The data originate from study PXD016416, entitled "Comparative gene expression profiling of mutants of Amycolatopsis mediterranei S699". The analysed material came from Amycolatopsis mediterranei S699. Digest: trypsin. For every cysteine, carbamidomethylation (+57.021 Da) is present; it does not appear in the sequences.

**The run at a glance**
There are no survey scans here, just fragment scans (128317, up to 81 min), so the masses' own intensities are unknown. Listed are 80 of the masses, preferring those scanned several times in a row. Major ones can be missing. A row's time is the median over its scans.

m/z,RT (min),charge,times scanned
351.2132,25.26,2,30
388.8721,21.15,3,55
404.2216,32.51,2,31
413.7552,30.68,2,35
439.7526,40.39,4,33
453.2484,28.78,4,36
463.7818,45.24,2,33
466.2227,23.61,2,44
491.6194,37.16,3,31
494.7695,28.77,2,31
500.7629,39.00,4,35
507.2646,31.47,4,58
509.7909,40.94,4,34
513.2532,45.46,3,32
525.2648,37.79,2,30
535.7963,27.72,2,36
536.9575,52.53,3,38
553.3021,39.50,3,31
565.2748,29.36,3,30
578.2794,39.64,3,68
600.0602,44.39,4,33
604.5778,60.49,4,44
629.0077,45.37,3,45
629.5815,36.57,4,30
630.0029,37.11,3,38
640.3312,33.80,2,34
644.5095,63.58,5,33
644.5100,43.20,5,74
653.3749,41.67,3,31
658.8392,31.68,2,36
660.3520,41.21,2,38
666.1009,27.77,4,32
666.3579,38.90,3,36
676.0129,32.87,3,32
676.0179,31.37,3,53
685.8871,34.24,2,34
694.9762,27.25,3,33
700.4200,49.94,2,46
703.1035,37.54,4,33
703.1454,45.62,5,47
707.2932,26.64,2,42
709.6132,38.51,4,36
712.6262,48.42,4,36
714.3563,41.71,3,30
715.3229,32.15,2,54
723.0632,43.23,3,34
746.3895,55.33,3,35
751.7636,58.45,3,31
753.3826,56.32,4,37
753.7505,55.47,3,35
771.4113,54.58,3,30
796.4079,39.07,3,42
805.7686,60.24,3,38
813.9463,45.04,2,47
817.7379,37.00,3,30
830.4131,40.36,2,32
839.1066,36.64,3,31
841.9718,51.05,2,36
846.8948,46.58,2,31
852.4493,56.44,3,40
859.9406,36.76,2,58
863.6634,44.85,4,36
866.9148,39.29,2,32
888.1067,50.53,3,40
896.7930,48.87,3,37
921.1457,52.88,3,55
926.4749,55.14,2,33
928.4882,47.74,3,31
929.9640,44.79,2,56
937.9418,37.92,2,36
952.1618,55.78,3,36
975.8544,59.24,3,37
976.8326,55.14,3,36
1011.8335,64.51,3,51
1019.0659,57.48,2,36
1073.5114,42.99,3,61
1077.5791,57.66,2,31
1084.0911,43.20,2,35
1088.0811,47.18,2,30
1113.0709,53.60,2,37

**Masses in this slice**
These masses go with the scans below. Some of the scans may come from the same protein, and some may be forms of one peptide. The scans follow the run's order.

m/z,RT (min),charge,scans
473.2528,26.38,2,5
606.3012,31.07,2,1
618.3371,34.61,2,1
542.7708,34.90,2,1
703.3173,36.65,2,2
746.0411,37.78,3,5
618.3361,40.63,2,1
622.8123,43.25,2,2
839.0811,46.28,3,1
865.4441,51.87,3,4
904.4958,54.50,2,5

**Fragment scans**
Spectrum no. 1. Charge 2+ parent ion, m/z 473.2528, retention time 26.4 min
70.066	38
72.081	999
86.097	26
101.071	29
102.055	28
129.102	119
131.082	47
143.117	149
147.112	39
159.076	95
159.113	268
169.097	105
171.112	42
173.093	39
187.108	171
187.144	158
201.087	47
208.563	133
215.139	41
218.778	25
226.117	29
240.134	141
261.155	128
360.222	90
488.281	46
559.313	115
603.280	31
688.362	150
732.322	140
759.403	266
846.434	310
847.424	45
Putative peptide: VSAEAQVNK
Confidence: 99%
Also possible: nothing close
Source protein: Penicillin binding protein (RAM_45425, A0A9R0UE55)
Annotated peaks:
70.066	38	?
72.081	999	immonium V
86.097	26	?
101.071	29	immonium Q
102.055	28	immonium E
129.102	119	y1-H2O
131.082	47	internal SA-CO
143.117	149	?
147.112	39	y1
159.076	95	internal SA
159.113	268	a2
169.097	105	b2-H2O
171.112	42	?
173.093	39	internal AE-CO
187.108	171	b2
187.144	158	?
201.087	47	internal AE
208.563	133	?
215.139	41	?
218.778	25	?
226.117	29	?
240.134	141	b3-H2O
261.155	128	y2
360.222	90	y3
488.281	46	y4
559.313	115	y5
603.280	31	?
688.362	150	y6
732.322	140	?
759.403	266	y7
846.434	310	y8
847.424	45	?

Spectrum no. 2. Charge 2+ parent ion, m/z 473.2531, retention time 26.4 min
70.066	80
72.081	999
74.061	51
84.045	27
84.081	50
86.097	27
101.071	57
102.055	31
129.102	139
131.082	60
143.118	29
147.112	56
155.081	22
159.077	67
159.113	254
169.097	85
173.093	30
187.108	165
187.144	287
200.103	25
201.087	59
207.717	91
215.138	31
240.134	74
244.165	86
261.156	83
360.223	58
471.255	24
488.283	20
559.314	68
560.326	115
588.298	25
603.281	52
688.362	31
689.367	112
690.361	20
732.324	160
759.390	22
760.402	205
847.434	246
The same precursor as scan 1 and at about the same time. Shared peaks include scan 1's b2, y1, y2, y3, y4, y5, y6 and y7.
Putative peptide: VSAEAQVNK
Confidence: 99%
Also possible: nothing close
Source protein: Penicillin binding protein (RAM_45425, A0A9R0UE55)
Annotated peaks:
70.066	80	?
72.081	999	immonium V
74.061	51	?
84.045	27	immonium E-H2O
84.081	50	immonium K-NH3
86.097	27	?
101.071	57	immonium Q
102.055	31	immonium E
129.102	139	y1-H2O
131.082	60	internal SA-CO
143.118	29	?
147.112	56	y1
155.081	22	?
159.077	67	internal SA
159.113	254	a2
169.097	85	b2-H2O
173.093	30	internal AE-CO
187.108	165	b2
187.144	287	?
200.103	25	internal AQ
201.087	59	internal AE
207.717	91	?
215.138	31	?
240.134	74	b3-H2O
244.165	86	?
261.156	83	y2
360.223	58	y3
471.255	24	y4-NH3
488.283	20	y4
559.314	68	y5
560.326	115	?
588.298	25	?
603.281	52	?
688.362	31	y6
689.367	112	?
690.361	20	?
732.324	160	?
759.390	22	y7
760.402	205	?
847.434	246	?

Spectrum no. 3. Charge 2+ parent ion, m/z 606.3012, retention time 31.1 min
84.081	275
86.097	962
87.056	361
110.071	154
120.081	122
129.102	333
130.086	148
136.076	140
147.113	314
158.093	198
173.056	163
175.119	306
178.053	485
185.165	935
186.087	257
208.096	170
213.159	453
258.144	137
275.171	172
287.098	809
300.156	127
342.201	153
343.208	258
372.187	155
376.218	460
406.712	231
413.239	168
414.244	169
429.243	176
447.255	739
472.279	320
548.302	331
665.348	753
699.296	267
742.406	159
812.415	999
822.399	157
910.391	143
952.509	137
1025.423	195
Putative peptide: DGNIFGGHAPAR
Confidence: 99%
Also possible: nothing close
Source protein: Penicillin binding protein (RAM_45425, A0A9R0UE55)
Annotated peaks:
84.081	275	?
86.097	962	immonium L/I
87.056	361	immonium N
110.071	154	immonium H
120.081	122	immonium F
129.102	333	?
130.086	148	?
136.076	140	?
147.113	314	?
158.093	198	y1-NH3
173.056	163	b2
175.119	306	y1
178.053	485	?
185.165	935	?
186.087	257	?
208.096	170	?
213.159	453	?
258.144	137	?
275.171	172	?
287.098	809	b3
300.156	127	?
342.201	153	?
343.208	258	y3
372.187	155	?
376.218	460	?
406.712	231	y8++
413.239	168	?
414.244	169	y4
429.243	176	?
447.255	739	?
472.279	320	?
548.302	331	?
665.348	753	y7
699.296	267	?
742.406	159	?
812.415	999	y8
822.399	157	?
910.391	143	?
952.509	137	?
1025.423	195	?

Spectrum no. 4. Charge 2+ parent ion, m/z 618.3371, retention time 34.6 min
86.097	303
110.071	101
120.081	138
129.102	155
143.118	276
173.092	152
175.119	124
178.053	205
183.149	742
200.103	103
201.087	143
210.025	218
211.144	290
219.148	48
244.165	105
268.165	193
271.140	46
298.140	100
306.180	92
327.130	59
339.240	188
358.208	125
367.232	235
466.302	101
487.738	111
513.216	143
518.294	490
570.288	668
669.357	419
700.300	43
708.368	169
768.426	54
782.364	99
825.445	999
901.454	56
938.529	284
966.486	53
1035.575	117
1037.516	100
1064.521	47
Putative peptide: AEPLGVVPDNPK
Confidence: 99%
Also possible: nothing close
Source protein: Penicillin binding protein (RAM_45425, A0A9R0UE55)
Annotated peaks:
86.097	303	immonium L/I
110.071	101	?
120.081	138	?
129.102	155	y1-H2O
143.118	276	?
173.092	152	a2
175.119	124	?
178.053	205	?
183.149	742	internal PL-CO
200.103	103	?
201.087	143	b2
210.025	218	?
211.144	290	internal PL
219.148	48	?
244.165	105	y2
268.165	193	internal PLG
271.140	46	?
298.140	100	b3
306.180	92	?
327.130	59	internal PDN
339.240	188	?
358.208	125	y3
367.232	235	internal PLGV
466.302	101	internal PLGVV
487.738	111	?
513.216	143	?
518.294	490	y10++
570.288	668	y5
669.357	419	y6
700.300	43	?
708.368	169	?
768.426	54	y7
782.364	99	?
825.445	999	y8
901.454	56	?
938.529	284	y9
966.486	53	?
1035.575	117	y10
1037.516	100	?
1064.521	47	?

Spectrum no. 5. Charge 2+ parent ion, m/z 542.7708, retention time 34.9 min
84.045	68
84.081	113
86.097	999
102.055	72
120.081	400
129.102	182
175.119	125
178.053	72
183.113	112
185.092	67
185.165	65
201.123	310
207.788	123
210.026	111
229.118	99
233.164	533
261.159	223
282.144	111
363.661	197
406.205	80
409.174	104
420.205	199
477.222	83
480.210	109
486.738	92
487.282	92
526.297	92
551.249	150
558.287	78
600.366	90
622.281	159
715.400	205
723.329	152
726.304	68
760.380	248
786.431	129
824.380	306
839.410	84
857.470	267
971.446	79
Putative peptide: IFTTAAAM(+15.99)DK
Confidence: 99%
Also possible: nothing close
Source protein: Penicillin binding protein (RAM_45425, A0A9R0UE55)
Annotated peaks:
84.045	68	?
84.081	113	immonium K-NH3
86.097	999	immonium L/I
102.055	72	?
120.081	400	immonium F
129.102	182	y1-H2O
175.119	125	?
178.053	72	?
183.113	112	?
185.092	67	?
185.165	65	?
201.123	310	?
207.788	123	?
210.026	111	?
229.118	99	?
233.164	533	a2
261.159	223	b2
282.144	111	?
363.661	197	?
406.205	80	?
409.174	104	y3
420.205	199	?
477.222	83	y9-H2O++
480.210	109	y4
486.738	92	?
487.282	92	?
526.297	92	?
551.249	150	y5
558.287	78	y6-CH4SO
600.366	90	?
622.281	159	y6
715.400	205	?
723.329	152	y7
726.304	68	?
760.380	248	y8-CH4SO
786.431	129	?
824.380	306	y8
839.410	84	?
857.470	267	?
971.446	79	y9

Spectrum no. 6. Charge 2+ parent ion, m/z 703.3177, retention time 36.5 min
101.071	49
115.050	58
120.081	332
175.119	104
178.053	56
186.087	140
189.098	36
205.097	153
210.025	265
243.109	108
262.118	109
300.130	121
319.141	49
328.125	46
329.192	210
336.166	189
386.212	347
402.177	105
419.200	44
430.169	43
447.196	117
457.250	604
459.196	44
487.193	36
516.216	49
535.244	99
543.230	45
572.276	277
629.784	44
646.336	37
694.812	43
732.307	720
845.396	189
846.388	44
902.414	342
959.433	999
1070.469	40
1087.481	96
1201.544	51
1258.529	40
Putative peptide: FGGGQGGICDAGPGR
Confidence: 99%
Also possible: nothing close
Source protein: Penicillin binding protein (RAM_45425, A0A9R0UE55)
Annotated peaks:
101.071	49	immonium Q
115.050	58	internal GG
120.081	332	immonium F
175.119	104	y1
178.053	56	?
186.087	140	internal GQ
189.098	36	?
205.097	153	b2
210.025	265	?
243.109	108	internal GGQ
262.118	109	b3
300.130	121	internal GGGQ
319.141	49	b4
328.125	46	?
329.192	210	y3
336.166	189	?
386.212	347	y4
402.177	105	?
419.200	44	a5
430.169	43	b5-NH3
447.196	117	b5
457.250	604	y5
459.196	44	?
487.193	36	b6-NH3
516.216	49	?
535.244	99	y11-H2O++
543.230	45	b7-H2O
572.276	277	y6
629.784	44	y14++
646.336	37	?
694.812	43	parent-NH3++
732.307	720	y7
845.396	189	y8
846.388	44	?
902.414	342	y9
959.433	999	y10
1070.469	40	y11-NH3
1087.481	96	y11
1201.544	51	y13
1258.529	40	?

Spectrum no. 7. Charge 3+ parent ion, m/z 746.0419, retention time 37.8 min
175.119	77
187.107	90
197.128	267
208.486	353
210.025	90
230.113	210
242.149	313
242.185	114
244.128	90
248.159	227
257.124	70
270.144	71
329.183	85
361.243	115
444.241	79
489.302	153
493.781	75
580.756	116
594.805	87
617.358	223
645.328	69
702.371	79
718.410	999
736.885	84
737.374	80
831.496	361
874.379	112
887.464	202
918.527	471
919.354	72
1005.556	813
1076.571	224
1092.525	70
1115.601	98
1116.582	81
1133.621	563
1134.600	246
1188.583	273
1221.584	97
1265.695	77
Putative peptide: AAVSNSTGADTQGASSLTQQLTK
Confidence: 99%
Also possible: nothing close
Source protein: Penicillin binding protein (RAM_45425, A0A9R0UE55)
Annotated peaks:
175.119	77	?
187.107	90	internal VS
197.128	267	?
208.486	353	?
210.025	90	?
230.113	210	internal TQ
242.149	313	b3
242.185	114	?
244.128	90	?
248.159	227	y2
257.124	70	internal QQ
270.144	71	?
329.183	85	b4
361.243	115	y3
444.241	79	?
489.302	153	y4
493.781	75	?
580.756	116	?
594.805	87	?
617.358	223	y5
645.328	69	?
702.371	79	?
718.410	999	y6
736.885	84	?
737.374	80	?
831.496	361	y7
874.379	112	b10
887.464	202	?
918.527	471	y8
919.354	72	?
1005.556	813	y9
1076.571	224	?
1092.525	70	?
1115.601	98	y11-H2O
1116.582	81	y11-NH3
1133.621	563	y11
1134.600	246	?
1188.583	273	?
1221.584	97	?
1265.695	77	?

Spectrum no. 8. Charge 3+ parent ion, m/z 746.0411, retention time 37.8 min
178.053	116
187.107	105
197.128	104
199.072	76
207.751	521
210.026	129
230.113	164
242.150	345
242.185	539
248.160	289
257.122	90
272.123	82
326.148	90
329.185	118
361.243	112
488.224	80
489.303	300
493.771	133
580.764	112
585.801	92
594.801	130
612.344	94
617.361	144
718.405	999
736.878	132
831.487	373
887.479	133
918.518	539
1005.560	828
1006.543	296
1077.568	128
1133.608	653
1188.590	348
The same precursor as scan 7 and at about the same time. Recurring here: scan 7's y3, y4, y5, y6, y7, y8, y9 and y11.
Putative peptide: AAVSNSTGADTQGASSLTQQLTK
Confidence: 99%
Also possible: nothing close
Source protein: Penicillin binding protein (RAM_45425, A0A9R0UE55)
Annotated peaks:
178.053	116	?
187.107	105	internal VS
197.128	104	?
199.072	76	?
207.751	521	?
210.026	129	?
230.113	164	internal TQ
242.150	345	b3
242.185	539	?
248.160	289	y2
257.122	90	internal QQ
272.123	82	?
326.148	90	?
329.185	118	b4
361.243	112	y3
488.224	80	?
489.303	300	y4
493.771	133	?
580.764	112	?
585.801	92	?
594.801	130	?
612.344	94	?
617.361	144	y5
718.405	999	y6
736.878	132	?
831.487	373	y7
887.479	133	?
918.518	539	y8
1005.560	828	y9
1006.543	296	?
1077.568	128	?
1133.608	653	y11
1188.590	348	?

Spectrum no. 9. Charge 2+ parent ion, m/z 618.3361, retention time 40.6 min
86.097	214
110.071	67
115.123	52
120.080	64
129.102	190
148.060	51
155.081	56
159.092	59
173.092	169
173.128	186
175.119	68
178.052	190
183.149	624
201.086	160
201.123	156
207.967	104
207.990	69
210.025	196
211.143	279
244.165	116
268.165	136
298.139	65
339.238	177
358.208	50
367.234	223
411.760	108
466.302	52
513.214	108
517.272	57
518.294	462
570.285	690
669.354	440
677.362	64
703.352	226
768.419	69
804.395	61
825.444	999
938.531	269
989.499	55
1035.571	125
The same precursor as scan 4, but 6 min later. The peaks in common include scan 4's y3, y5, y6, y7, y8, y9, y10 and y10++.
Putative peptide: AEPLGVVPDNPK
Confidence: 99%
Also possible: nothing close
Source protein: Penicillin binding protein (RAM_45425, A0A9R0UE55)
Annotated peaks:
86.097	214	immonium L/I
110.071	67	?
115.123	52	?
120.080	64	?
129.102	190	y1-H2O
148.060	51	?
155.081	56	?
159.092	59	?
173.092	169	a2
173.128	186	?
175.119	68	?
178.052	190	?
183.149	624	internal PL-CO
201.086	160	b2
201.123	156	?
207.967	104	?
207.990	69	?
210.025	196	?
211.143	279	internal PL
244.165	116	y2
268.165	136	internal PLG
298.139	65	b3
339.238	177	?
358.208	50	y3
367.234	223	internal PLGV
411.760	108	?
466.302	52	internal PLGVV
513.214	108	?
517.272	57	?
518.294	462	y10++
570.285	690	y5
669.354	440	y6
677.362	64	?
703.352	226	?
768.419	69	y7
804.395	61	?
825.444	999	y8
938.531	269	y9
989.499	55	?
1035.571	125	y10

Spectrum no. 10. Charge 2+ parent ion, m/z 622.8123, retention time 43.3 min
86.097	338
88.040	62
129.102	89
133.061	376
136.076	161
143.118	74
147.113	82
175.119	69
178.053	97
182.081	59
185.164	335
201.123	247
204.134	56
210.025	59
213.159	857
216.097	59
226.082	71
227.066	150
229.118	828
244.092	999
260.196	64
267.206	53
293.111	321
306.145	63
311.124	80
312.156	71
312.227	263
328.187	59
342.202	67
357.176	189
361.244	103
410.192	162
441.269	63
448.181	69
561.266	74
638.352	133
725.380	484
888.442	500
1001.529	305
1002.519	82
Putative peptide: DQLYSGGYTIK
Confidence: 99%
Also possible: nothing close
Source protein: Penicillin binding protein (RAM_45425, A0A9R0UE55)
Annotated peaks:
86.097	338	immonium L/I
88.040	62	a1
129.102	89	y1-H2O
133.061	376	?
136.076	161	immonium Y
143.118	74	?
147.113	82	y1
175.119	69	?
178.053	97	?
182.081	59	?
185.164	335	?
201.123	247	?
204.134	56	?
210.025	59	?
213.159	857	?
216.097	59	a2
226.082	71	b2-H2O
227.066	150	b2-NH3
229.118	828	?
244.092	999	b2
260.196	64	y2
267.206	53	?
293.111	321	?
306.145	63	?
311.124	80	?
312.156	71	?
312.227	263	?
328.187	59	?
342.202	67	?
357.176	189	b3
361.244	103	y3
410.192	162	?
441.269	63	?
448.181	69	?
561.266	74	?
638.352	133	y6
725.380	484	y7
888.442	500	y8
1001.529	305	y9
1002.519	82	?

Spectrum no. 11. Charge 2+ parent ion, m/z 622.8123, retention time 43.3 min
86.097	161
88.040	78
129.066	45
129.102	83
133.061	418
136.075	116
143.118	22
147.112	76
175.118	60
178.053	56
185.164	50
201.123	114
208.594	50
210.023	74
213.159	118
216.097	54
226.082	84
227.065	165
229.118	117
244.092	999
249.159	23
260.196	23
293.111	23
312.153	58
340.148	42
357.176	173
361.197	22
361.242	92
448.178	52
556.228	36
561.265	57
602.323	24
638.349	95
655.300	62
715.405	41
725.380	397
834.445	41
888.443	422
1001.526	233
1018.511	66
The same precursor as scan 10 and at about the same time. The peaks in common include that scan's b3, y1, y2, y3, y6, y7, y8 and y9.
Putative peptide: DQLYSGGYTIK
Confidence: 99%
Also possible: nothing close
Source protein: Penicillin binding protein (RAM_45425, A0A9R0UE55)
Annotated peaks:
86.097	161	immonium L/I
88.040	78	a1
129.066	45	?
129.102	83	y1-H2O
133.061	418	?
136.075	116	immonium Y
143.118	22	?
147.112	76	y1
175.118	60	?
178.053	56	?
185.164	50	?
201.123	114	?
208.594	50	?
210.023	74	?
213.159	118	?
216.097	54	a2
226.082	84	b2-H2O
227.065	165	b2-NH3
229.118	117	?
244.092	999	b2
249.159	23	?
260.196	23	y2
293.111	23	?
312.153	58	?
340.148	42	b3-NH3
357.176	173	b3
361.197	22	?
361.242	92	y3
448.178	52	?
556.228	36	?
561.265	57	?
602.323	24	?
638.349	95	y6
655.300	62	?
715.405	41	?
725.380	397	y7
834.445	41	?
888.443	422	y8
1001.526	233	y9
1018.511	66	?

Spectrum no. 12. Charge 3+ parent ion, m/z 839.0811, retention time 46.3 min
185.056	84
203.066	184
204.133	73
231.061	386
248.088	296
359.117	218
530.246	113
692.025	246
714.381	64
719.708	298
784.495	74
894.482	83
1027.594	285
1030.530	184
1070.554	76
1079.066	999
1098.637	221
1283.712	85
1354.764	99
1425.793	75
Putative peptide: DDQPGGGTSFQAANAAGWTRPLIGK
Confidence: 90%
Also possible: nothing close
Source protein: Penicillin binding protein (RAM_45425, A0A9R0UE55)
Annotated peaks:
185.056	84	?
203.066	184	a2
204.133	73	y2
231.061	386	b2
248.088	296	?
359.117	218	b3
530.246	113	?
692.025	246	?
714.381	64	?
719.708	298	y22+++
784.495	74	y7
894.482	83	y17++
1027.594	285	y9
1030.530	184	y21++
1070.554	76	y22-NH3++
1079.066	999	y22++
1098.637	221	y10
1283.712	85	y12
1354.764	99	y13
1425.793	75	y14

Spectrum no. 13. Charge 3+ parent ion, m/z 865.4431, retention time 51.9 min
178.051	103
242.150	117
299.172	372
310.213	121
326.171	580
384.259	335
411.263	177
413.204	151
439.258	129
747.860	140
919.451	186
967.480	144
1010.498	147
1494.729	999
Putative peptide: GIAGIYSPIDIPDTYVSHVYTGGAK
Confidence: 60%
Also possible: nothing close
Source protein: Penicillin binding protein (RAM_45425, A0A9R0UE55), if the peptide is right
Annotated peaks:
178.051	103	?
242.150	117	b3
299.172	372	b4
310.213	121	?
326.171	580	internal PID
384.259	335	?
411.263	177	?
413.204	151	internal SPID
439.258	129	?
747.860	140	y14++
919.451	186	y9
967.480	144	?
1010.498	147	y19++
1494.729	999	y14

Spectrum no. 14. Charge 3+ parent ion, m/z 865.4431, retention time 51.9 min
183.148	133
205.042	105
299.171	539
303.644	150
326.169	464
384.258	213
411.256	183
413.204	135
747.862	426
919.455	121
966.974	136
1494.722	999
Putative peptide: GIAGIYSPIDIPDTYVSHVYTGGAK
Confidence: 60%
Also possible: nothing close
Source protein: Penicillin binding protein (RAM_45425, A0A9R0UE55), if the peptide is right
Annotated peaks:
183.148	133	?
205.042	105	?
299.171	539	b4
303.644	150	?
326.169	464	internal PID
384.258	213	?
411.256	183	?
413.204	135	internal SPID
747.862	426	y14++
919.455	121	y9
966.974	136	y18++
1494.722	999	y14

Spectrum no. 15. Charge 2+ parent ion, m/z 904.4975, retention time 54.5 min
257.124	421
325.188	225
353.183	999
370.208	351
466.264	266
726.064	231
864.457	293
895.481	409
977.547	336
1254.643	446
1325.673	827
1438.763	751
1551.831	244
Putative peptide: QQILANYLNIVEFSR
Confidence: 90%
Also possible: nothing close
Source protein: Penicillin binding protein (RAM_45425, A0A9R0UE55)
Annotated peaks:
257.124	421	b2
325.188	225	?
353.183	999	b3-NH3
370.208	351	b3
466.264	266	b4-NH3
726.064	231	?
864.457	293	y7
895.481	409	parent-H2O++
977.547	336	y8
1254.643	446	y10
1325.673	827	y11
1438.763	751	y12
1551.831	244	y13

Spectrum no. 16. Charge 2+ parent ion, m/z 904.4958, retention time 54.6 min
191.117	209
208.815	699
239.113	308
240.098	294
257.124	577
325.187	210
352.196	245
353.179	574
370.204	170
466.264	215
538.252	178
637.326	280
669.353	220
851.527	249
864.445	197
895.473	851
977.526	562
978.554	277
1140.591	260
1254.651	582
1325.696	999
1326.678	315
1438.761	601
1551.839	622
Same precursor as scan 15 and at about the same time. Shared peaks include scan 15's b2, b3, y7, y8, y10, y11, y12 and y13.
Putative peptide: QQILANYLNIVEFSR
Confidence: 90%
Also possible: nothing close
Source protein: Penicillin binding protein (RAM_45425, A0A9R0UE55)
Annotated peaks:
191.117	209	?
208.815	699	?
239.113	308	b2-H2O
240.098	294	b2-NH3
257.124	577	b2
325.187	210	?
352.196	245	b3-H2O
353.179	574	b3-NH3
370.204	170	b3
466.264	215	b4-NH3
538.252	178	y4
637.326	280	y5
669.353	220	?
851.527	249	?
864.445	197	y7
895.473	851	parent-H2O++
977.526	562	y8
978.554	277	?
1140.591	260	y9
1254.651	582	y10
1325.696	999	y11
1326.678	315	?
1438.761	601	y12
1551.839	622	y13

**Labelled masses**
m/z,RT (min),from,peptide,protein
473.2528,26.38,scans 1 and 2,VSAEAQVNK,Penicillin binding protein (A0A9R0UE55)
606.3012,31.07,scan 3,DGNIFGGHAPAR,Penicillin binding protein (A0A9R0UE55)
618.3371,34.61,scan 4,AEPLGVVPDNPK,Penicillin binding protein (A0A9R0UE55)
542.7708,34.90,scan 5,IFTTAAAM(+15.99)DK,Penicillin binding protein (A0A9R0UE55)
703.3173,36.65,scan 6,FGGGQGGICDAGPGR,Penicillin binding protein (A0A9R0UE55)
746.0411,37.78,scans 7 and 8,AAVSNSTGADTQGASSLTQQLTK,Penicillin binding protein (A0A9R0UE55)
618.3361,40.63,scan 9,AEPLGVVPDNPK,Penicillin binding protein (A0A9R0UE55)
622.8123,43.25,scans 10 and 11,DQLYSGGYTIK,Penicillin binding protein (A0A9R0UE55)
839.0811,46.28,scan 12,DDQPGGGTSFQAANAAGWTRPLIGK,Penicillin binding protein (A0A9R0UE55)
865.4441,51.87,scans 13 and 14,GIAGIYSPIDIPDTYVSHVYTGGAK (uncertain),"Penicillin binding protein (A0A9R0UE55), if the peptide is right"
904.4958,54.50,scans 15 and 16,QQILANYLNIVEFSR,Penicillin binding protein (A0A9R0UE55)

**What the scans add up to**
- Scans 1, 2, 3, 4, 5, 6, 7, 8, 9, 10, 11, 12, 15 and 16: 9 peptides of Penicillin binding protein (RAM_45425, A0A9R0UE55). These scans cover residues 109-131, 174-188, 262-273, 306-316, 329-337, 396-405, 605-629, 657-671 and 680-691 of its 722 residues. Scans 13 and 14 may belong here too.